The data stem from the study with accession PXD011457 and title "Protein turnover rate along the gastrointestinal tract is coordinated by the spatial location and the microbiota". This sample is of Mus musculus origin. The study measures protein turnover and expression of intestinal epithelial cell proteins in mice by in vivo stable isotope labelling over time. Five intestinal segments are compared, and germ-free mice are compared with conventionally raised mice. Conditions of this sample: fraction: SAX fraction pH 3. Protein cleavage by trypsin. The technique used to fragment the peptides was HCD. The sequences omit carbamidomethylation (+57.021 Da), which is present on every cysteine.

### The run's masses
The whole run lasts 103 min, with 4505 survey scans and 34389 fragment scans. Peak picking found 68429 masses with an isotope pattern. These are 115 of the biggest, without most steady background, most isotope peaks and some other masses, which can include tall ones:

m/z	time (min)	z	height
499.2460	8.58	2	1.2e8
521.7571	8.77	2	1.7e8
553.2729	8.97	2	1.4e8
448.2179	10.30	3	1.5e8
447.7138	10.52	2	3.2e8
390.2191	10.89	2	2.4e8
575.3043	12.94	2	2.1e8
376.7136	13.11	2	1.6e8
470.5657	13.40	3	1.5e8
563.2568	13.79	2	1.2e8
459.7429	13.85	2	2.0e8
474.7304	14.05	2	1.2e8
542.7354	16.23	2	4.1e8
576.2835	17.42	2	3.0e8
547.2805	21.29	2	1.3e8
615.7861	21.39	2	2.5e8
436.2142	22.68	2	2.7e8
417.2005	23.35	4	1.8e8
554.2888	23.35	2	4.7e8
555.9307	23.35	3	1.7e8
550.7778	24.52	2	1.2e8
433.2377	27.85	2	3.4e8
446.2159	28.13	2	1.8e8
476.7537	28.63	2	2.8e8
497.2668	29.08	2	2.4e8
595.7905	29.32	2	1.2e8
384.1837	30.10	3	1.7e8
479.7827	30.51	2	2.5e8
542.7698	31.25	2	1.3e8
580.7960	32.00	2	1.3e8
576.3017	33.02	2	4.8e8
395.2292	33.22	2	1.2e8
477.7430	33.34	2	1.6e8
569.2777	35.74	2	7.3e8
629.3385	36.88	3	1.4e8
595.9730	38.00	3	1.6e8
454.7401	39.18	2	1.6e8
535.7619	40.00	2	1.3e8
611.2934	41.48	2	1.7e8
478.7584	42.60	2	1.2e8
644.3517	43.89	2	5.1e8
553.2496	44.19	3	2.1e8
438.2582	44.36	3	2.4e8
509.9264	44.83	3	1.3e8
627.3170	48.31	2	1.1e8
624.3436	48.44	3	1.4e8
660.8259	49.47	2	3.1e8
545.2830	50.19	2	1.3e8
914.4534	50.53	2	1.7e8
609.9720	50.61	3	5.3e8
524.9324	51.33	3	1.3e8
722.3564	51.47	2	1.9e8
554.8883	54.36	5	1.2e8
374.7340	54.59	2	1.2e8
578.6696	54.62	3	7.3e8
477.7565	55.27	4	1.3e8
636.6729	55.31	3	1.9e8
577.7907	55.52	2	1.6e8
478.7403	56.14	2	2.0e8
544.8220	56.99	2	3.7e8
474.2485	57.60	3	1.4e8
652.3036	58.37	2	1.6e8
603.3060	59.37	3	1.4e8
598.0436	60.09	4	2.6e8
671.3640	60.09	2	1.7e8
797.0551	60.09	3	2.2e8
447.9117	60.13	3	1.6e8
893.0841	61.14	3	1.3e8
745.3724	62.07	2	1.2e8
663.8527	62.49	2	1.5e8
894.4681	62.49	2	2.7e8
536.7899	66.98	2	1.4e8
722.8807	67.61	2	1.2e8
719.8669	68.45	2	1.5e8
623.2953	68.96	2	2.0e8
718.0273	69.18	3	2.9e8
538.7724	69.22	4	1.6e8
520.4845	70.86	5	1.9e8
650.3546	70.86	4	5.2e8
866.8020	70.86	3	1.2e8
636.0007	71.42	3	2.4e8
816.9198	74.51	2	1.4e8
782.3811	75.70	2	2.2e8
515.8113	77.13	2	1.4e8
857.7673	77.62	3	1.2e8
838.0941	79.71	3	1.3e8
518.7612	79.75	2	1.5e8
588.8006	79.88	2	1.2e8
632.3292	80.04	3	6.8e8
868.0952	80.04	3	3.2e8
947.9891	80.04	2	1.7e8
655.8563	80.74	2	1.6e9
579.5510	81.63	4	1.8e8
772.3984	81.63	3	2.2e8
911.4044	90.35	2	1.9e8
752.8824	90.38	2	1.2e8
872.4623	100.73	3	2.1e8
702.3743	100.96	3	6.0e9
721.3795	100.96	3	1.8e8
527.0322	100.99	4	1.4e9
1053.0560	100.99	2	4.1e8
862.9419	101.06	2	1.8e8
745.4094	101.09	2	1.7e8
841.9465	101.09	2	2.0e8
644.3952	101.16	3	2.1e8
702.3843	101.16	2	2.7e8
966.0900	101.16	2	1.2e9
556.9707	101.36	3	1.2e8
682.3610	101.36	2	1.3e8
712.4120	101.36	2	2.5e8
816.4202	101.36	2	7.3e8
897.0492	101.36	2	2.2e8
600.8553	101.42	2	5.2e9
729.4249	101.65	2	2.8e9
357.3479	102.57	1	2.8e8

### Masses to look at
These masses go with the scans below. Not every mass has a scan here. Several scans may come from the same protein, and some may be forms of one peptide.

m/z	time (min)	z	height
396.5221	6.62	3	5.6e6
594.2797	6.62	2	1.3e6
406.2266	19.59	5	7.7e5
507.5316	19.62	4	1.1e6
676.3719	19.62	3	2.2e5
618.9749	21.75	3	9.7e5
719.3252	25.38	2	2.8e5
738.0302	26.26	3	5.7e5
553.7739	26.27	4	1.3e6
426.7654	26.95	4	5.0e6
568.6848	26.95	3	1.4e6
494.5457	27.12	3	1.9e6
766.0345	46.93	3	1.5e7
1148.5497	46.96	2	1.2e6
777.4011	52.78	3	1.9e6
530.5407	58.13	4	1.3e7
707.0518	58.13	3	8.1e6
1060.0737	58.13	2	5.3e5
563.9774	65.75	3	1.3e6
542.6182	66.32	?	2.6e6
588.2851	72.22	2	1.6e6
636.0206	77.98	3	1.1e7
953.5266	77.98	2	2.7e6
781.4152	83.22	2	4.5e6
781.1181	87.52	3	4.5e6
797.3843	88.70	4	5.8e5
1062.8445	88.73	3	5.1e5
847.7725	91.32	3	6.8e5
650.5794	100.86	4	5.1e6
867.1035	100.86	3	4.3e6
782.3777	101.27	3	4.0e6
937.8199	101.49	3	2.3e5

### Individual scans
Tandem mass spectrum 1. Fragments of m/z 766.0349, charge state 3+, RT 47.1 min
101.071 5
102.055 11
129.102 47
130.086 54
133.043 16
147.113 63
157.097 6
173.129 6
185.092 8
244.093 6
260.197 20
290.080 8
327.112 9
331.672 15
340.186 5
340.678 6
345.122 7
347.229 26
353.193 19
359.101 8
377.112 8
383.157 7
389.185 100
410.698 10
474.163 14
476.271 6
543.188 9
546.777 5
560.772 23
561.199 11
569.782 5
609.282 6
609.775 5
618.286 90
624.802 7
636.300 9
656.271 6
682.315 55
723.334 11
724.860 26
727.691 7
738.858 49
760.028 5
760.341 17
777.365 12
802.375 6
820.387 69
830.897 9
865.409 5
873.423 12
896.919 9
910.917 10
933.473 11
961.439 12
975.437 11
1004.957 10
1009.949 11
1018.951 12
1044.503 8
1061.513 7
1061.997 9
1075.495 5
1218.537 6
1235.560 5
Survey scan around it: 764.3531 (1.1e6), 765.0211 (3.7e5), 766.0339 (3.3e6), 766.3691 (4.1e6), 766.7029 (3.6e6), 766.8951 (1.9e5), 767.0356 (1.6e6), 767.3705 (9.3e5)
Peptide candidates: {"DRRYADLTEDQLPSCESLK": "high"}
Protein: Phosphoglycerate mutase 1 (Pgam1, Q9DBJ1)
Peak labels:
147.113,y1 +K
260.197,y2 +L
347.229,y3 +S
476.271,y4 +E
636.300,y5 +C
723.334,y6 +S
820.387,y7 +P
410.698,y7²⁺
933.473,y8 +L
727.691,y18³⁺
331.672,b5²⁺
777.365,b6 +D
389.185,b6²⁺
560.772,b9²⁺ +LTE
1235.560,b10 +D
618.286,b10²⁺
682.315,b11²⁺ +Q
738.858,b12²⁺ +L
830.897,b14²⁺ +PS
910.917,b15²⁺ +C
975.437,b16²⁺ +E
1018.951,b17²⁺ +S
1075.495,b18²⁺ +L
129.102,y1-H2O
130.086,y1-NH3
802.375,y7-H2O
1044.503,y9-NH3
760.341,b6-NH3
873.423,b7-NH3
1218.537,b10-NH3
609.282,b10-H2O²⁺
609.775,b10-NH3²⁺
1009.949,b17-H2O²⁺
760.028,p-H2O³⁺
157.097,int. PS-CO
185.092,int. PS
244.093,int. DQ
290.080,int. CE
327.112,int. PSC-H2O
345.122,int. PSC
359.101,int. SCE-H2O
377.112,int. SCE
474.163,int. PSCE
561.199,int. PSCES
101.071,Q immonium
102.055,E immonium
133.043,C(cam) immonium

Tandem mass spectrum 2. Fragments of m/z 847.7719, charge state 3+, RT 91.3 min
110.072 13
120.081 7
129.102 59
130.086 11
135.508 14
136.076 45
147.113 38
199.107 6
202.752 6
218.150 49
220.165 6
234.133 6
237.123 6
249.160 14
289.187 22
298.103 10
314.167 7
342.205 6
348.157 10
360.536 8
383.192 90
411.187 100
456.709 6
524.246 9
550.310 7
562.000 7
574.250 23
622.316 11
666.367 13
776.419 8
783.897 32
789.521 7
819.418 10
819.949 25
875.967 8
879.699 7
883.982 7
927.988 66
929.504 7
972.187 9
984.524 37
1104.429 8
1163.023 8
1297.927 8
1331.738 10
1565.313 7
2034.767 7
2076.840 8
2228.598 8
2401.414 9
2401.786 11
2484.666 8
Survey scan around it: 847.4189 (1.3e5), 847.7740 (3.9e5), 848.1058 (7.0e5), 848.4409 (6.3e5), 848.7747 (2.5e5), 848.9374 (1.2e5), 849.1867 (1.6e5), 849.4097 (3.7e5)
Peptide candidates: {"(pyro)-QADLYISEGLHPRIITEGFEAAK": "fairly high"}
Protein: T-complex protein 1 subunit zeta (Cct6a, P80317)
Peak labels:
147.113,y1 +K
218.150,y2 +A
289.187,y3 +A
622.316,y6 +GFE
1331.738,y12
666.367,y12²⁺
819.949,y15²⁺ +GLH
927.988,y17²⁺ +SE
984.524,y18²⁺ +I
298.103,b3 +(pyro)-QAD
411.187,b4 +L
574.250,b5 +Y
129.102,y1-H2O
130.086,y1-NH3
875.967,y16-NH3²⁺
383.192,a4
348.157,int. FEA
110.072,H immonium
120.081,F immonium
136.076,Y immonium

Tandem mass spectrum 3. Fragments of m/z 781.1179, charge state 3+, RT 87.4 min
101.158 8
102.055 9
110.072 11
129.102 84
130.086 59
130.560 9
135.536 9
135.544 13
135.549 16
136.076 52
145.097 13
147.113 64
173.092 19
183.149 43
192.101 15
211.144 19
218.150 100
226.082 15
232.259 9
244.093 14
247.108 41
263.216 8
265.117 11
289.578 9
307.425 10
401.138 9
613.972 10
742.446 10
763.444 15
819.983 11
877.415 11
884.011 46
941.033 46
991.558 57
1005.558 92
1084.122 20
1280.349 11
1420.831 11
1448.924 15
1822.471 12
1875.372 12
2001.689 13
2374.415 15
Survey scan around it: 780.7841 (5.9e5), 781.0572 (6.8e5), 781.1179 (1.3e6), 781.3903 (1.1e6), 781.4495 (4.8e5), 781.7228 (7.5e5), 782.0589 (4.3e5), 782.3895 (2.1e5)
Peptide candidates: {"TAVSLLRNLSRNLSLQNEIAK at M+1": "fairly high"}
Protein: Plakophilin-2 (Pkp2, Q9CQ73)
Peak labels:
147.113,y1 +K
218.150,y2 +A
173.092,b2 +TA
763.444,b14²⁺
819.983,b15²⁺ +L
884.011,b16²⁺ +Q
941.033,b17²⁺ +N
1005.558,b18²⁺ +E
129.102,y1-H2O
130.086,y1-NH3
1420.831,b13-H2O
145.097,a2
226.082,int. NE-H2O
244.093,int. NE
102.055,E immonium

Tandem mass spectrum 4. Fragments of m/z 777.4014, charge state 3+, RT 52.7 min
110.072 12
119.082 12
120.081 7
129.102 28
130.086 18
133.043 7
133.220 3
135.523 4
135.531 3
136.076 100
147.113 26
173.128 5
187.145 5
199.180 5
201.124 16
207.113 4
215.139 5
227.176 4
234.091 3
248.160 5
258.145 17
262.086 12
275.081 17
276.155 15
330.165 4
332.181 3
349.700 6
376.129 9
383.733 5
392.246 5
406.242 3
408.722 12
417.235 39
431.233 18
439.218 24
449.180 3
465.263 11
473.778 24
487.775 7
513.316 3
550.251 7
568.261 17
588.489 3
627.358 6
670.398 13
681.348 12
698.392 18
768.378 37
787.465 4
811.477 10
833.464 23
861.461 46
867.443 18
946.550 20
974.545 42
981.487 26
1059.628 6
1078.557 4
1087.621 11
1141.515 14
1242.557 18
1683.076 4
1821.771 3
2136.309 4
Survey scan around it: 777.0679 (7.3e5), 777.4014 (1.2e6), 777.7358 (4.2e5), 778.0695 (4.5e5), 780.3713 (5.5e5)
Peptide candidates: {"KRVENAYILTCNVSLEYEK at M+1": "fairly high"}
Protein: T-complex protein 1 subunit zeta (Cct6a, P80317)
Peak labels:
147.113,y1 +K
276.155,y2 +E
439.218,y3 +Y
568.261,y4 +E
681.348,y5 +L
768.378,y6 +S
867.443,y7 +V
981.487,y8 +N
1141.515,y9 +C
1242.557,y10 +T
513.316,b4
627.358,b5 +N
698.392,b6 +A
349.700,b6²⁺
861.461,b7 +Y
431.233,b7²⁺
974.545,b8 +I
487.775,b8²⁺
1087.621,b9 +L
129.102,y1-H2O
130.086,y1-NH3
258.145,y2-H2O
550.251,y4-H2O
670.398,a6
833.464,a7
946.550,a8
1059.628,a9
173.128,int. SL-CO
187.145,int. LT-CO
199.180,int. IL-CO
201.124,int. SL
215.139,int. LT
227.176,int. IL
234.091,int. TC-CO
262.086,int. TC
275.081,int. CN
330.165,int. SLE
376.129,int. TCN
133.043,C(cam) immonium
136.076,Y immonium

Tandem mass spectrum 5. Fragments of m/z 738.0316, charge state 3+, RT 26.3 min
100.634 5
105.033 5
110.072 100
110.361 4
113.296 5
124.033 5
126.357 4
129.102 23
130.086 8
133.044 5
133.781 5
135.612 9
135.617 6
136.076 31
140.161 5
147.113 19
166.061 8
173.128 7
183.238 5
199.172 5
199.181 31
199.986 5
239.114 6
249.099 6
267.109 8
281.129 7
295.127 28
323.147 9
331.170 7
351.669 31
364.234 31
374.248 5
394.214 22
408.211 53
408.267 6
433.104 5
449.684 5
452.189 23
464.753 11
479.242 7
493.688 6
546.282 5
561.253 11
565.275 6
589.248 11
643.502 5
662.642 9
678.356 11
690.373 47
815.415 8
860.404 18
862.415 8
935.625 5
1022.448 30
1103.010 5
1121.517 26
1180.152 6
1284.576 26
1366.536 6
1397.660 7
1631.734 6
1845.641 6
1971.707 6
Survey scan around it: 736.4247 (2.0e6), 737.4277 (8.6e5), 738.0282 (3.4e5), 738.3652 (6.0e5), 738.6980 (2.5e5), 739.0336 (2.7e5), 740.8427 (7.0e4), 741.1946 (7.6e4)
Peptide candidates: {"LIHEGGAHIYVCGDARNMAK": "high"}
Protein: NADPH--cytochrome P450 reductase (Por, P37040)
Peak labels:
147.113,y1 +K
690.373,y6
862.415,y8 +GD
1022.448,y9 +C
1121.517,y10 +V
1284.576,y11 +Y
1397.660,y12 +I
860.404,y16²⁺
662.642,y18³⁺ +HE
364.234,b3 +LIH
678.356,b7
815.415,b8 +H
408.211,b8²⁺
464.753,b9²⁺ +I
546.282,b10²⁺ +Y
129.102,y1-H2O
130.086,y1-NH3
199.181,a2
239.114,int. HE-CO
249.099,int. HE-H2O
267.109,int. HE
323.147,int. GGAH
110.072,H immonium
133.044,C(cam) immonium
136.076,Y immonium

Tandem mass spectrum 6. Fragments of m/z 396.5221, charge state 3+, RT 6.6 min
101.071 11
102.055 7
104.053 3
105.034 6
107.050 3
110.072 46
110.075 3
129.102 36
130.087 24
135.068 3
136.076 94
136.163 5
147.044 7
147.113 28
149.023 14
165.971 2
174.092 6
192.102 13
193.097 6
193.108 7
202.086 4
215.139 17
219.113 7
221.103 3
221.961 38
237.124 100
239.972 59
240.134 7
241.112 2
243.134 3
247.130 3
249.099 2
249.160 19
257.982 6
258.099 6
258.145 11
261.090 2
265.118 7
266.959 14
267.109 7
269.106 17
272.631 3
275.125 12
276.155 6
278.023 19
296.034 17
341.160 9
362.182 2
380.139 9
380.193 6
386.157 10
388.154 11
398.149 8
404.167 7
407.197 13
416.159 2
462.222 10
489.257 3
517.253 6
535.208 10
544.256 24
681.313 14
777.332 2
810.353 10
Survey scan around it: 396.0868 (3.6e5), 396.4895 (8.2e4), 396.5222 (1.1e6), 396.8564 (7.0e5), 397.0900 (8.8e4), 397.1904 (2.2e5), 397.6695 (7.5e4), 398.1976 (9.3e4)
Peptide candidates: {"TYLEHHMEK": "high"}
Protein: Arsenite methyltransferase (As3mt, Q91WU5)
Peak labels:
147.113,y1 +K
276.155,y2 +E
407.197,y3 +M
544.256,y4 +H
272.631,y4²⁺
681.313,y5 +H
341.160,y5²⁺
810.353,y6 +E
462.222,y7²⁺ +L
265.118,b2 +TY
129.102,y1-H2O
130.087,y1-NH3
258.145,y2-H2O
237.124,a2
215.139,int. LE-CO
241.112,int. HM-CO
243.134,int. LE
247.130,int. HH-CO
249.099,int. EH-H2O
261.090,int. ME
267.109,int. EH
269.106,int. HM
275.125,int. HH
362.182,int. LEH-H2O
380.139,int. HME-H2O
380.193,int. LEH
386.157,int. EHH-H2O
398.149,int. HME
404.167,int. EHH
517.253,int. LEHH
535.208,int. EHHM
102.055,E immonium
104.053,M immonium
110.072,H immonium
136.076,Y immonium

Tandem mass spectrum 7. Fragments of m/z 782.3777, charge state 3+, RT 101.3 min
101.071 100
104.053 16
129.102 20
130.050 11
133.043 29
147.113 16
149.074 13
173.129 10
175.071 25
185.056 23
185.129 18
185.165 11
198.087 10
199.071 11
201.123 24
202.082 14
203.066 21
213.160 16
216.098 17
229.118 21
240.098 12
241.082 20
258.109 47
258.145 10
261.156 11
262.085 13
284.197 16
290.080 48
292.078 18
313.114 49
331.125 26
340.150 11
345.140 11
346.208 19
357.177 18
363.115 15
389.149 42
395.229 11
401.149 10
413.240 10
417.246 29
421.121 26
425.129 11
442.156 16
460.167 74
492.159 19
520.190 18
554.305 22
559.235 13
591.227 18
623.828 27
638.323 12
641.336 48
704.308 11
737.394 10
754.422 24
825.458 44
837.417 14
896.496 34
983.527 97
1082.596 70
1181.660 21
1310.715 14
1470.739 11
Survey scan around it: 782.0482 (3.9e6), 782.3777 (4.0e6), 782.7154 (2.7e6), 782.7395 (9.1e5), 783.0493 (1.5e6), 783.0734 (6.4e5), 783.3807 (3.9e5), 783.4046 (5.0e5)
Peptide candidates: {"DSQEVLAMCEVVSAAISHAAQK at M+1": "fairly high"}
Protein: Rab15 effector protein (Rep15, Q9D7T1)
Peak labels:
147.113,y1 +K
346.208,y3 +AQ
417.246,y4 +A
554.305,y5 +H
641.336,y6 +S
754.422,y7 +I
825.458,y8 +A
896.496,y9 +A
983.527,y10 +S
1082.596,y11 +V
1181.660,y12 +V
1310.715,y13 +E
1470.739,y14 +C
203.066,b2 +DS
331.125,b3 +Q
460.167,b4 +E
559.235,b5 +V
129.102,y1-H2O
258.145,y2-NH3
737.394,y7-NH3
185.056,b2-H2O
313.114,b3-H2O
442.156,b4-H2O
175.071,a2
173.129,int. IS-CO
185.129,int. LA
185.165,int. VL-CO
198.087,int. SQ-H2O
201.123,int. IS
213.160,int. VL
216.098,int. SQ
229.118,int. EV
240.098,int. QE-H2O
258.109,int. QE
262.085,int. CE-CO
284.197,int. VLA
290.080,int. CE
292.078,int. MC
345.140,int. SQE
357.177,int. QEV
363.115,int. AMC
389.149,int. CEV
413.240,int. EVLA
421.121,int. MCE
492.159,int. AMCE
520.190,int. MCEV
101.071,Q immonium
104.053,M immonium
133.043,C(cam) immonium

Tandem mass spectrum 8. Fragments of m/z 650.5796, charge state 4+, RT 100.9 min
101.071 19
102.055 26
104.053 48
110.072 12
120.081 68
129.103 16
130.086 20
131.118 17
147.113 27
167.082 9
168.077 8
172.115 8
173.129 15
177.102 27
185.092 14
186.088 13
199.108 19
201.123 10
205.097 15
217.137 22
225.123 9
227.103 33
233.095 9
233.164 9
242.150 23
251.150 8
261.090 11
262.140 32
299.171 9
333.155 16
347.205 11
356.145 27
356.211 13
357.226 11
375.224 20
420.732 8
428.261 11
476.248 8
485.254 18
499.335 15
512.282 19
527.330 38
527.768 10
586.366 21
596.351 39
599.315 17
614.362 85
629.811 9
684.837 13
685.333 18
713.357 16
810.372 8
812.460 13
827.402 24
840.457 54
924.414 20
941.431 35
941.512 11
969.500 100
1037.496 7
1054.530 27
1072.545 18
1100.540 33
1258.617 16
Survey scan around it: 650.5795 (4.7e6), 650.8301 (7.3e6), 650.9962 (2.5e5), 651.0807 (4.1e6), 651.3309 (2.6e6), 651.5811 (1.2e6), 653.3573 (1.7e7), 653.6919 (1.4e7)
Peptide candidates: {"SLRAVSPEEMLQGFLNNNSHLDK": "high"}
Protein: Serine hydrolase-like protein (Serhl, Q9EPB5)
Peak labels:
147.113,y1 +K
262.140,y2 +D
375.224,y3 +L
512.282,y4 +H
599.315,y5 +S
713.357,y6 +N
827.402,y7 +N
1054.530,y9 +LN
527.768,y9²⁺
1258.617,y11 +GF
629.811,y11²⁺
201.123,b2 +SL
357.226,b3 +R
428.261,b4 +A
527.330,b5 +V
614.362,b6 +S
356.211,b7²⁺ +P
840.457,b8 +E
420.732,b8²⁺
969.500,b9 +E
485.254,b9²⁺
1100.540,b10 +M
129.103,y1-H2O
130.086,y1-NH3
810.372,y7-NH3
924.414,y8-NH3
1037.496,y9-NH3
684.837,y12-H2O²⁺
685.333,y12-NH3²⁺
596.351,b6-H2O
299.171,b6-NH3²⁺
347.205,b7-H2O²⁺
476.248,b9-H2O²⁺
173.129,a2
499.335,a5
586.366,a6
812.460,a8
1072.545,a10
167.082,int. SP-H2O
177.102,int. GF-CO
185.092,int. SP
186.088,int. QG
199.108,int. PE-CO
205.097,int. GF
227.103,int. PE
233.095,int. EM-CO
242.150,int. LQ
251.150,int. HL
261.090,int. EM
333.155,int. QGF
356.145,int. PEE
101.071,Q immonium
102.055,E immonium
104.053,M immonium
110.072,H immonium
120.081,F immonium

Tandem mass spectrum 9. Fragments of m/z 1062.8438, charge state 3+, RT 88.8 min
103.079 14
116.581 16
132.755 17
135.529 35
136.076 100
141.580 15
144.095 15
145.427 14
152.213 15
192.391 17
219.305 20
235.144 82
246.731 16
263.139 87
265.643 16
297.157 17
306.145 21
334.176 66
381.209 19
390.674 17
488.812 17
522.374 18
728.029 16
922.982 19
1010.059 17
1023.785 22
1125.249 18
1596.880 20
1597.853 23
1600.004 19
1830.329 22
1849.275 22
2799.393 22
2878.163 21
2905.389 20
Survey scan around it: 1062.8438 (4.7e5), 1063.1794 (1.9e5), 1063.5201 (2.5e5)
Peptide candidates: {"VYAAATEDMDCLTFGSPVLMRHLTASEAK at M+2": "low"}
Protein: Flap endonuclease 1 (Fen1, P39749), if the peptide is right
Peak labels:
1596.880,y15
922.982,y17²⁺ +TF
263.139,b2 +VY
334.176,b3 +A
2905.389,y27-NH3
235.144,a2
306.145,int. YAA
136.076,Y immonium

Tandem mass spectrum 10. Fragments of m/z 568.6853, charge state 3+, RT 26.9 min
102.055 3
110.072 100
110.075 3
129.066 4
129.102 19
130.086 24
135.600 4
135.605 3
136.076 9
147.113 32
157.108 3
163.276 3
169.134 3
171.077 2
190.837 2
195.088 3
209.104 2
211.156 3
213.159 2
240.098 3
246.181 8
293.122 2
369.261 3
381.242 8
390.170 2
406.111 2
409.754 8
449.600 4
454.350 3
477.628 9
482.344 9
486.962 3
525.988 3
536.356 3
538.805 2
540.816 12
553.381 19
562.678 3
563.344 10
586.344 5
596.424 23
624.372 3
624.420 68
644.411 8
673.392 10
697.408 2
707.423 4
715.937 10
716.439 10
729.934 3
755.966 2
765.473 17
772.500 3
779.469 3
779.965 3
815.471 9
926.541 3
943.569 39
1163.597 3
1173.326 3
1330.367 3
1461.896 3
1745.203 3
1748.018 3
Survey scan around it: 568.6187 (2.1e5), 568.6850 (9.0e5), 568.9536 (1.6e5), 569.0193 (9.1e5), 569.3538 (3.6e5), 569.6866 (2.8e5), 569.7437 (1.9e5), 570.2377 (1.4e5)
Peptide candidates: {"RVLIAAHGNSLRGIVK": "high"}
Protein: Phosphoglycerate mutase 1 (Pgam1, Q9DBJ1) (or a close relative)
Peak labels:
147.113,y1 +K
246.181,y2 +V
772.500,y7
943.569,y9 +GN
540.816,y10²⁺ +H
369.261,b3 +RVL
482.344,b4 +I
553.381,b5 +A
624.420,b6 +A
381.242,b7²⁺ +H
409.754,b8²⁺ +G
673.392,b13²⁺
729.934,b14²⁺ +I
779.469,b15²⁺ +V
129.102,y1-H2O
130.086,y1-NH3
926.541,y9-NH3
715.937,y14-H2O²⁺
765.473,y15-H2O²⁺
536.356,b5-NH3
454.350,a4
596.424,a6
562.678,p-H2O³⁺
195.088,int. HG
209.104,int. AH
213.159,int. VL
110.072,H immonium
716.439,y14-H2O²⁺ M+1
779.965,b15²⁺ M+1

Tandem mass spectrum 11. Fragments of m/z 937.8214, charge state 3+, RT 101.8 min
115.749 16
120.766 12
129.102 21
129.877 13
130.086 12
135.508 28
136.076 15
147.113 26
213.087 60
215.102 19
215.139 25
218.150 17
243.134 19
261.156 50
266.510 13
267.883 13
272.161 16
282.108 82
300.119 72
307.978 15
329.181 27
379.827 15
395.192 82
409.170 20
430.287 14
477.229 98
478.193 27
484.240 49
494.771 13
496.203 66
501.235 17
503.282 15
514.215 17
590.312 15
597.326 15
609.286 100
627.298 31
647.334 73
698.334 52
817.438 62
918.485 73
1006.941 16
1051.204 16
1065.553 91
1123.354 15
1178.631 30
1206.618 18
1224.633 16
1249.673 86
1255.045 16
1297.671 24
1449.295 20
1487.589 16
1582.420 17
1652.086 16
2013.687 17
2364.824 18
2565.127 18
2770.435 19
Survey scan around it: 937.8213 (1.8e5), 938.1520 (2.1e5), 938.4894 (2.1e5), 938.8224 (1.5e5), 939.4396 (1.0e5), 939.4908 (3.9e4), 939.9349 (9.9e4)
Peptide candidates: no peptide assigned

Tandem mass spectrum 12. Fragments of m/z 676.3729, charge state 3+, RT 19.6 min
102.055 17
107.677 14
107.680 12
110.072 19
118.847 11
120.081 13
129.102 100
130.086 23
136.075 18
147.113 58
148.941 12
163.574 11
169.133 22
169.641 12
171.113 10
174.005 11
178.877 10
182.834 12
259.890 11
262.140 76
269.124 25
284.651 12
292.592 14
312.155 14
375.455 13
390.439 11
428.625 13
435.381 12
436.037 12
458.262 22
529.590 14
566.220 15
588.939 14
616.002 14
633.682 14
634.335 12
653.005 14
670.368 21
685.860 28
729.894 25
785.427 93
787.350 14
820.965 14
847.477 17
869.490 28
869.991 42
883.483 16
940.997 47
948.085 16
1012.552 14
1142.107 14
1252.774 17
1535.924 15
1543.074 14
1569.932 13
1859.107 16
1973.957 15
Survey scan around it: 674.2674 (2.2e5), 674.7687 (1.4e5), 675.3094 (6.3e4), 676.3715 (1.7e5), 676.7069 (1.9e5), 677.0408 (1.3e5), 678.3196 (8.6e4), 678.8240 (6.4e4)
Peptide candidates: {"ERTHFTVRLTEAKPVDK": "fairly high"}
Protein: Large ribosomal subunit protein bL12m (Mrpl12, Q9DB15)
Peak labels:
147.113,y1 +K
262.140,y2 +D
458.262,y4 +PV
820.965,y14²⁺
685.860,b11²⁺
785.427,b13²⁺ +AK
883.483,b15²⁺ +PV
940.997,b16²⁺ +D
129.102,y1-H2O
130.086,y1-NH3
269.124,b2-NH3
102.055,a1
670.368,p-H2O³⁺
312.155,int. PVD
110.072,H immonium
120.081,F immonium

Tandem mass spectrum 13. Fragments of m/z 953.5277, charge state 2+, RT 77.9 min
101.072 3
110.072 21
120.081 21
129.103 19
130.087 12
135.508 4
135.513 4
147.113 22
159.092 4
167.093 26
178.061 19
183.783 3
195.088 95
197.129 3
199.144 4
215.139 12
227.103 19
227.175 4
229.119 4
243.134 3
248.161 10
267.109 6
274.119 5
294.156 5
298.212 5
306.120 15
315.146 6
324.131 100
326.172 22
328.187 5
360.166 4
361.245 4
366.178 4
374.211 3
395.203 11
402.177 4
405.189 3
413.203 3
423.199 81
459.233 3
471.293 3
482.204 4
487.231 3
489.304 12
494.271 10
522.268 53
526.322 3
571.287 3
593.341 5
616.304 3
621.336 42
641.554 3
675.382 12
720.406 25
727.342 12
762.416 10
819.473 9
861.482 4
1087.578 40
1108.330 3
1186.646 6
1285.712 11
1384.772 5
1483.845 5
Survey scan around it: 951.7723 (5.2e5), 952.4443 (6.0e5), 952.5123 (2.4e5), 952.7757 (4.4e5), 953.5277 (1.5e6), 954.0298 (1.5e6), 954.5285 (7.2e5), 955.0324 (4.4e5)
Peptide candidates: {"GHEVVVVVPEVSWQLTK": "high"}
Protein: UDP-glucuronosyltransferase 1A7 (Ugt1a7, Q6ZQM8)
Peak labels:
147.113,y1 +K
248.161,y2 +T
361.245,y3 +L
489.304,y4 +Q
675.382,y5 +W
762.416,y6 +S
861.482,y7 +V
1087.578,y9 +PE
1186.646,y10 +V
1285.712,y11 +V
1384.772,y12 +V
1483.845,y13 +V
195.088,b2 +GH
324.131,b3 +E
423.199,b4 +V
522.268,b5 +V
621.336,b6 +V
720.406,b7 +V
819.473,b8 +V
129.103,y1-H2O
130.087,y1-NH3
471.293,y4-H2O
306.120,b3-H2O
405.189,b4-H2O
167.093,a2
395.203,a4
494.271,a5
593.341,a6
197.129,int. VP
199.144,int. VV
215.139,int. LT
227.103,int. PE
229.119,int. EV
267.109,int. HE
274.119,int. SW
298.212,int. VVV
315.146,int. WQ
326.172,int. VPE
328.187,int. EVV
366.178,int. HEV
402.177,int. SWQ
413.203,int. PEVS
727.342,int. PEVSWQ
101.072,Q immonium
110.072,H immonium
159.092,W immonium

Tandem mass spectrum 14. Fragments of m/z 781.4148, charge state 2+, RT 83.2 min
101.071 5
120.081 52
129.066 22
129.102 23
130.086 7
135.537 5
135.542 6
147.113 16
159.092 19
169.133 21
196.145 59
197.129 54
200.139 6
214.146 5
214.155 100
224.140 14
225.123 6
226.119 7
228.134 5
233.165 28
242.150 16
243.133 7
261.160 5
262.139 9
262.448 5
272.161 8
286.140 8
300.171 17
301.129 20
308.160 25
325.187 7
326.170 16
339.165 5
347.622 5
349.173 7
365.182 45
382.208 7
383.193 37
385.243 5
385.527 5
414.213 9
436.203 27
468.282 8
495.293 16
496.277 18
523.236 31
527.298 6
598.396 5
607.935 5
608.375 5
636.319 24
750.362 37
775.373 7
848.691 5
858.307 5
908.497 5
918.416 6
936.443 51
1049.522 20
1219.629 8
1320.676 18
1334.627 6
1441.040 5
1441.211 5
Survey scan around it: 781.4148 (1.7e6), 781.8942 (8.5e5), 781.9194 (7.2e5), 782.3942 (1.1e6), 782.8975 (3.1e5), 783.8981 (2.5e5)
Peptide candidates: {"QITGLLWNLSSSDK": "high"}
Protein: Plakophilin-2 (Pkp2, Q9CQ73)
Peak labels:
147.113,y1 +K
262.139,y2 +D
349.173,y3 +S
436.203,y4 +S
523.236,y5 +S
636.319,y6 +L
750.362,y7 +N
936.443,y8 +W
1049.522,y9 +L
1219.629,y11 +GL
1320.676,y12 +T
242.150,b2 +QI
129.102,y1-H2O
130.086,y1-NH3
224.140,b2-H2O
225.123,b2-NH3
325.187,b3-H2O
326.170,b3-NH3
382.208,b4-H2O
383.193,b4-NH3
495.293,b5-H2O
496.277,b5-NH3
608.375,b6-H2O
908.497,b8-H2O
101.071,a1
214.155,a2
200.139,int. NL-CO
228.134,int. NL
272.161,int. ITG
300.171,int. LW
301.129,int. WN
385.243,int. ITGL
414.213,int. LWN
527.298,int. LLWN
159.092,W immonium

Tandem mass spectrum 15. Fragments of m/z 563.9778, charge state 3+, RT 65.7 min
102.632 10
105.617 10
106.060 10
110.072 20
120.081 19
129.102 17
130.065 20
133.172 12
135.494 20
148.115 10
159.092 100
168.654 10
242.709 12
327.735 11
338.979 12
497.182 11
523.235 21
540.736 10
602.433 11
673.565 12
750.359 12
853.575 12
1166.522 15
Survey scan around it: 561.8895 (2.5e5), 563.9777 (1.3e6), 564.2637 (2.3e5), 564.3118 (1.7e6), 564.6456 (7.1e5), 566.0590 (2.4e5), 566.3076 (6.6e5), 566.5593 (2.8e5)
Peptide candidates: {"KQITGLLWNLSSSDK": "low"}
Protein: Plakophilin-2 (Pkp2, Q9CQ73), if the peptide is right
Peak labels:
523.235,y5
750.359,y7 +NL
129.102,y1-H2O
120.081,b2-H2O²⁺
159.092,W immonium

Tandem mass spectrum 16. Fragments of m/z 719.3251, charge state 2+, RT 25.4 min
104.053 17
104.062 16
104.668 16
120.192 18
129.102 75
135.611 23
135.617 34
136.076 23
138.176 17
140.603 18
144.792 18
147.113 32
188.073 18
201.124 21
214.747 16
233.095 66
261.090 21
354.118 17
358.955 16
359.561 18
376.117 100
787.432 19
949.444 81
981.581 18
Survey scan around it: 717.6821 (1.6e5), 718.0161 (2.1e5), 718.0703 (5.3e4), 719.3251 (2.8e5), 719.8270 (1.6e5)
Peptide candidates: {"MEDIVNTEETEK": "fairly high"}
Protein: Centromere protein P (Cenpp, Q9CZ92)
Peak labels:
147.113,y1 +K
949.444,y8
261.090,b2 +ME
376.117,b3 +D
129.102,y1-H2O
233.095,a2
104.053,M immonium

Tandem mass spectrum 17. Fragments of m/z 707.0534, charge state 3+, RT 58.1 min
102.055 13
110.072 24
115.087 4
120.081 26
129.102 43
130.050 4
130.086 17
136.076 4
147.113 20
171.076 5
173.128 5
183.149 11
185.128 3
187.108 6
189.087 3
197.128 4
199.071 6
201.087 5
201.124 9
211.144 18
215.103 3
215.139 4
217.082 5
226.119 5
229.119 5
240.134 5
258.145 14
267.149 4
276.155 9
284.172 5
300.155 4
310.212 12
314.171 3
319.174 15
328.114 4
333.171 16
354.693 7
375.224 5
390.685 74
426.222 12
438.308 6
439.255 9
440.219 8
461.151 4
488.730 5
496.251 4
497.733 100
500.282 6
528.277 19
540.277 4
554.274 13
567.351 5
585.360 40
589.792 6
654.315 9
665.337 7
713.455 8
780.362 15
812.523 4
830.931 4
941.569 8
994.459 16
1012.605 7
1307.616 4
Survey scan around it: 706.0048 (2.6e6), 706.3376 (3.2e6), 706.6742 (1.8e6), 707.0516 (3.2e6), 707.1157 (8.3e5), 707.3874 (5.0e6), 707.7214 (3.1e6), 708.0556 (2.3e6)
Peptide candidates: {"(ac)-SRELHDVDLAEVKPLVEK": "high"}
Protein: Protein NDRG1 (Ndrg1, Q62433)
Peak labels:
147.113,y1 +K
276.155,y2 +E
375.224,y3 +V
585.360,y5 +PL
713.455,y6 +K
812.523,y7 +V
941.569,y8 +E
1012.605,y9 +A
130.050,b1 +(ac)-S
528.277,b4 +REL
665.337,b5 +H
333.171,b5²⁺
780.362,b6 +D
390.685,b6²⁺
440.219,b7²⁺ +V
994.459,b8 +D
497.733,b8²⁺
554.274,b9²⁺ +L
589.792,b10²⁺ +A
1307.616,b11 +E
654.315,b11²⁺
129.102,y1-H2O
130.086,y1-NH3
258.145,y2-H2O
567.351,y5-H2O
488.730,b8-H2O²⁺
102.055,a1
500.282,a4
183.149,int. PL-CO
185.128,int. LA
187.108,int. DV-CO
201.087,int. AE
201.124,int. DL-CO
211.144,int. PL
215.103,int. DV
229.119,int. DL
300.155,int. DLA
310.212,int. PLV
314.171,int. LAE
438.308,int. VKPL
439.255,int. PLVE
110.072,H immonium

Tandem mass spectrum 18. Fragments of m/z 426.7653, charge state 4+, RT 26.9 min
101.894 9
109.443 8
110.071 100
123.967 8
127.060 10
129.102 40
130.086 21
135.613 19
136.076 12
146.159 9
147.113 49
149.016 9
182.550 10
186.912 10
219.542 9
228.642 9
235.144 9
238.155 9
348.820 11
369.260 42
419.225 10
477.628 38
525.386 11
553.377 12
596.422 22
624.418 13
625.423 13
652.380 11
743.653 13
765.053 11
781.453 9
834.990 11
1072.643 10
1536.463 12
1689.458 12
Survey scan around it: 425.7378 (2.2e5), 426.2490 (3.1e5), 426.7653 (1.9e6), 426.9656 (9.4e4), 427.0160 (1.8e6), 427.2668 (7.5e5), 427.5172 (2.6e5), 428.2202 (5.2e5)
The same neutral mass as scan 10, in a different charge state and at about the same time. The peaks in common include that scan's b3, b5, b6 and y1.
Peptide candidates: {"RVLIAAHGNSLRGIVK": "fairly high"}
Protein: Phosphoglycerate mutase 1 (Pgam1, Q9DBJ1) (or a close relative)
Peak labels:
147.113,y1 +K
369.260,b3 +RVL
553.377,b5 +IA
624.418,b6 +A
129.102,y1-H2O
130.086,y1-NH3
525.386,a5
596.422,a6
110.071,H immonium

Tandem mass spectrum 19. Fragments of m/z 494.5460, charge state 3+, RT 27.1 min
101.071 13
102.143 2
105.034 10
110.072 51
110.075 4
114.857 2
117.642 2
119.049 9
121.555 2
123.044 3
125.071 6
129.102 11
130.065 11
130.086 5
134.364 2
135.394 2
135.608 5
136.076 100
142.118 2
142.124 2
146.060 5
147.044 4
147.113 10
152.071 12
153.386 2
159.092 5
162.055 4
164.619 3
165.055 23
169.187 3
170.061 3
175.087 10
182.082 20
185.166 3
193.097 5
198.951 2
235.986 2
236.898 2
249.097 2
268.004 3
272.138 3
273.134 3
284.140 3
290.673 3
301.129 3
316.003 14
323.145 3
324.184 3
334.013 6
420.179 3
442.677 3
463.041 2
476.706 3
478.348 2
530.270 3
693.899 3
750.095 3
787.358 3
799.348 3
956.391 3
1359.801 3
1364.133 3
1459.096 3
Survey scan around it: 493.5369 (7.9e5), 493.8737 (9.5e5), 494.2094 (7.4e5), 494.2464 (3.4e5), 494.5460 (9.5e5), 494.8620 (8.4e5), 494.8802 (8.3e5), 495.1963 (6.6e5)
Peptide candidates: no confident match

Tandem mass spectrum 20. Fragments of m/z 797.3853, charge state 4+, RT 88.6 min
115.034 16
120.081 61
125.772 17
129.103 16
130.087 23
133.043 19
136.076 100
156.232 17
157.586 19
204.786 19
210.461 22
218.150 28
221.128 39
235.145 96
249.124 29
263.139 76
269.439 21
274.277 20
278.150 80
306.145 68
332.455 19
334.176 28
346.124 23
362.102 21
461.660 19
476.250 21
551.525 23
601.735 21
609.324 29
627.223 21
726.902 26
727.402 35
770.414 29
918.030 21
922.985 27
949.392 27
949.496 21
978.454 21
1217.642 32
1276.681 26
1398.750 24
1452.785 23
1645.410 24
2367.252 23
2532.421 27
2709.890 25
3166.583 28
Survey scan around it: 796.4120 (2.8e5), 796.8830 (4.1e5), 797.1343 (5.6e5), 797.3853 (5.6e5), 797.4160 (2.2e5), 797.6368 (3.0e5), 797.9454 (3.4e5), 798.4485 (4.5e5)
Peptide candidates: {"VYAAATEDMDCLTFGSPVLMRHLTASEAK at M+2": "fairly high"}
Protein: Flap endonuclease 1 (Fen1, P39749)
Peak labels:
218.150,y2 +AK
1452.785,y13
726.902,y13²⁺
770.414,y14²⁺ +S
922.985,y17²⁺ +TFG
263.139,b2 +VY
334.176,b3 +A
476.250,b5 +AA
129.103,y1-H2O
130.087,y1-NH3
235.145,a2
306.145,int. YAA
346.124,int. TED
362.102,int. DMD
120.081,F immonium
133.043,C(cam) immonium
136.076,Y immonium
727.402,y13²⁺ M+1

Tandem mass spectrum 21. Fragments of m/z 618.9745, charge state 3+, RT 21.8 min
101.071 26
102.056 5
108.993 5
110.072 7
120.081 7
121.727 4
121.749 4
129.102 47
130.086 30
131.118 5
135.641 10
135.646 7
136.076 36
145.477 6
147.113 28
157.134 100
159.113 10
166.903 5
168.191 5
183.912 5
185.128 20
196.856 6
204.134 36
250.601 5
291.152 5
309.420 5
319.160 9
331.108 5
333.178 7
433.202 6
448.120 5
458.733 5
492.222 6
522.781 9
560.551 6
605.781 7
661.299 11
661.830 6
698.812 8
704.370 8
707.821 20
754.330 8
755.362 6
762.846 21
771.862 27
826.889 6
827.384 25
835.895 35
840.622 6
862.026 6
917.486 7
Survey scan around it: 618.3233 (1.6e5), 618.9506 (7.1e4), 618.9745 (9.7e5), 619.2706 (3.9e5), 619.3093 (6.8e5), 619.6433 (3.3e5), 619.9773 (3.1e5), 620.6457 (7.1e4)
Peptide candidates: {"ALQGYYDVRRANDADK": "fairly high"}
Protein: Serine hydrolase-like protein (Serhl, Q9EPB5)
Peak labels:
147.113,y1 +K
333.178,y3 +AD
522.781,y9²⁺
661.830,y11²⁺ +YD
771.862,y13²⁺ +GY
835.895,y14²⁺ +Q
185.128,b2 +AL
704.370,b12²⁺
129.102,y1-H2O
130.086,y1-NH3
826.889,y14-H2O²⁺
827.384,y14-NH3²⁺
157.134,a2
101.071,Q immonium
136.076,Y immonium

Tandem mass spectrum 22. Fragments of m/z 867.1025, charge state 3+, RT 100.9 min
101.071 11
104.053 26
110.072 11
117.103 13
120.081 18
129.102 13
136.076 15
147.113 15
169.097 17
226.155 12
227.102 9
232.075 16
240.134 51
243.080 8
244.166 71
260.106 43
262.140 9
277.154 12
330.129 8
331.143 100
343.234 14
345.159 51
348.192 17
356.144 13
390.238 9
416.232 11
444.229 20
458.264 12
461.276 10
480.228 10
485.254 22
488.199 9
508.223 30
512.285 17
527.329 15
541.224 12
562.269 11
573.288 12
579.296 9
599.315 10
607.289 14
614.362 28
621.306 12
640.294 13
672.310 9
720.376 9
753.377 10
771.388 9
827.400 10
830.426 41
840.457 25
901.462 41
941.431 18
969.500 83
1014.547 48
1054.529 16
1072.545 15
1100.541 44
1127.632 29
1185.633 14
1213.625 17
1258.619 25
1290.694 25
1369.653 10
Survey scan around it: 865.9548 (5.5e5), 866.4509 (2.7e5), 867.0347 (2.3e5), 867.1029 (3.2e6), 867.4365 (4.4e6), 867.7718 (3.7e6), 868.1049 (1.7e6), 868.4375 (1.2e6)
Same neutral mass as scan 8, in a different charge state and at about the same time. Shared peaks include scan 8's b10, y1, y2, y4, y5, y7, y9 and y11.
Peptide candidates: {"SLRAVSPEEMLQGFLNNNSHLDK": "high"}
Protein: Serine hydrolase-like protein (Serhl, Q9EPB5)
Peak labels:
147.113,y1 +K
262.140,y2 +D
512.285,y4 +HL
599.315,y5 +S
827.400,y7 +NN
1054.529,y9 +LN
1258.619,y11 +GF
527.329,b5
614.362,b6 +S
840.457,b8 +PE
969.500,b9 +E
485.254,b9²⁺
1100.541,b10 +M
1213.625,b11 +L
129.102,y1-H2O
621.306,y11-NH3²⁺
1369.653,y12-NH3
1072.545,a10
1185.633,a11
356.144,int. PEE
101.071,Q immonium
104.053,M immonium
110.072,H immonium
120.081,F immonium
Probably mixed in: VCALYILAGTVDDVPK/2 at m/z 867.46, with y2 244.166, b2 260.106, b3 331.143, y3 343.234, b4 444.229, y4 458.264, y5 573.288, b5 607.289, b6 720.376, y8 830.426, y9 901.462, y10 1014.547, y11 1127.632, y12 1290.694

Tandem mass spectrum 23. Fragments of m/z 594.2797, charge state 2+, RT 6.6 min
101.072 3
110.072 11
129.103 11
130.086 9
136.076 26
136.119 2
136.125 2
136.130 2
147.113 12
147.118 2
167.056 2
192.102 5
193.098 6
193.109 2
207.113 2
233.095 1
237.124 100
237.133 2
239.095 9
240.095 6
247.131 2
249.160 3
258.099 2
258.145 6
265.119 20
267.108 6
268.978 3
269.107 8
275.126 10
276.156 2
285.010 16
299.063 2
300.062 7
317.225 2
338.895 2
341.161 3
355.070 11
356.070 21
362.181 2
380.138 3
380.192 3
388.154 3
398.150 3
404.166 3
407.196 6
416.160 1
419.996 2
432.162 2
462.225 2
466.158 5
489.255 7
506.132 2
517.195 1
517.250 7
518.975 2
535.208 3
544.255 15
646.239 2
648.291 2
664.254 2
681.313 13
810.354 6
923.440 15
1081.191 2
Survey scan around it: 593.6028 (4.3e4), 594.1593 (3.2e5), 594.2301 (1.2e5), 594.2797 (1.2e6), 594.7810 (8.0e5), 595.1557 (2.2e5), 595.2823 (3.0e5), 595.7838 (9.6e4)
Same neutral mass as scan 6, in a different charge state and at about the same time. Recurring here: scan 6's y1, y2, y3, y4, y5, y5²⁺, y6 and y7²⁺.
Peptide candidates: {"TYLEHHMEK": "high"}
Protein: Arsenite methyltransferase (As3mt, Q91WU5)
Peak labels:
147.113,y1 +K
276.156,y2 +E
407.196,y3 +M
544.255,y4 +H
681.313,y5 +H
341.161,y5²⁺
810.354,y6 +E
923.440,y7 +L
462.225,y7²⁺
265.119,b2 +TY
129.103,y1-H2O
130.086,y1-NH3
258.145,y2-H2O
237.124,a2
247.131,int. HH-CO
267.108,int. EH
269.107,int. HM
275.126,int. HH
362.181,int. LEH-H2O
380.138,int. HME-H2O
380.192,int. LEH
398.150,int. HME
404.166,int. EHH
517.250,int. LEHH
535.208,int. EHHM
110.072,H immonium
136.076,Y immonium

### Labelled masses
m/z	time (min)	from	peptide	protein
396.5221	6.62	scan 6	TYLEHHMEK	As3mt
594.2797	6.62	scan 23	TYLEHHMEK	As3mt
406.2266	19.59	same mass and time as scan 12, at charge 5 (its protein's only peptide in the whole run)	ERTHFTVRLTEAKPVDK	Mrpl12 (rests on one peptide)
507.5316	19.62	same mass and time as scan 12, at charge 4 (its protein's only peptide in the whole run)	ERTHFTVRLTEAKPVDK	Mrpl12 (rests on one peptide)
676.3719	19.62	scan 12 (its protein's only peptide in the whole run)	ERTHFTVRLTEAKPVDK	Mrpl12 (rests on one peptide)
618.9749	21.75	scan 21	ALQGYYDVRRANDADK	Serhl
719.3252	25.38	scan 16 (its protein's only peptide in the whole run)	MEDIVNTEETEK	Cenpp (rests on one peptide)
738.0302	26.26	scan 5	LIHEGGAHIYVCGDARNMAK	Por
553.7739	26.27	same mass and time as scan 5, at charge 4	LIHEGGAHIYVCGDARNMAK	Por
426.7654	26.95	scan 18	RVLIAAHGNSLRGIVK	Pgam1 (or a close relative)
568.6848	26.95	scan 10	RVLIAAHGNSLRGIVK	Pgam1 (or a close relative)
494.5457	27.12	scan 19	unassigned	-
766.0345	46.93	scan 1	DRRYADLTEDQLPSCESLK	Pgam1
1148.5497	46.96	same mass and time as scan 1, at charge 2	DRRYADLTEDQLPSCESLK	Pgam1
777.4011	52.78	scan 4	KRVENAYILTCNVSLEYEK at M+1	Cct6a
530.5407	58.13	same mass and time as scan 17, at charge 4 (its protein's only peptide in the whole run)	(ac)-SRELHDVDLAEVKPLVEK	Ndrg1 (rests on one peptide)
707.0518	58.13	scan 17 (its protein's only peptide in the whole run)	(ac)-SRELHDVDLAEVKPLVEK	Ndrg1 (rests on one peptide)
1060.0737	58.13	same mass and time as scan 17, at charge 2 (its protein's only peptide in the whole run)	(ac)-SRELHDVDLAEVKPLVEK	Ndrg1 (rests on one peptide)
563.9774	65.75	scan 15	KQITGLLWNLSSSDK (uncertain)	Pkp2, if the peptide is right
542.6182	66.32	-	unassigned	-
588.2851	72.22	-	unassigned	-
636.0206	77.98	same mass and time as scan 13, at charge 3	GHEVVVVVPEVSWQLTK	Ugt1a7
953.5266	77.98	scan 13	GHEVVVVVPEVSWQLTK	Ugt1a7
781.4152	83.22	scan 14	QITGLLWNLSSSDK	Pkp2
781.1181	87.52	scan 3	TAVSLLRNLSRNLSLQNEIAK at M+1	Pkp2
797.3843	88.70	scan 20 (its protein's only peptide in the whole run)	VYAAATEDMDCLTFGSPVLMRHLTASEAK at M+2	Fen1 (rests on one peptide)
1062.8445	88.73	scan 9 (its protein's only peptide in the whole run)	VYAAATEDMDCLTFGSPVLMRHLTASEAK at M+2 (uncertain)	Fen1, if the peptide is right (rests on one peptide)
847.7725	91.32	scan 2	(pyro)-QADLYISEGLHPRIITEGFEAAK	Cct6a
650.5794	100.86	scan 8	SLRAVSPEEMLQGFLNNNSHLDK	Serhl
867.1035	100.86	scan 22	SLRAVSPEEMLQGFLNNNSHLDK	Serhl
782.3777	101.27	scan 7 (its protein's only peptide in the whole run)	DSQEVLAMCEVVSAAISHAAQK at M+1	Rep15 (rests on one peptide)
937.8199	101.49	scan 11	unassigned	-

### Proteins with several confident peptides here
- Scans 1, 10 and 18: 2 peptides of Phosphoglycerate mutase 1 (Pgam1, Q9DBJ1). These scans cover residues 139-157 and 180-195 of its 254 residues. 1 of the peptides could also come from a close relative.
- Scans 2 and 4: 2 peptides of T-complex protein 1 subunit zeta (Cct6a, P80317). These scans cover residues 105-127 and 223-241 of its 531 residues.
- Scans 3 and 14: 2 peptides of Plakophilin-2 (Pkp2, Q9CQ73). These scans cover residues 415-428 and 662-682 of its 795 residues. Scan 15 may belong here too.
- Scans 8, 21 and 22: 2 peptides of Serine hydrolase-like protein (Serhl, Q9EPB5). These scans cover residues 161-183 and 240-255 of its 311 residues.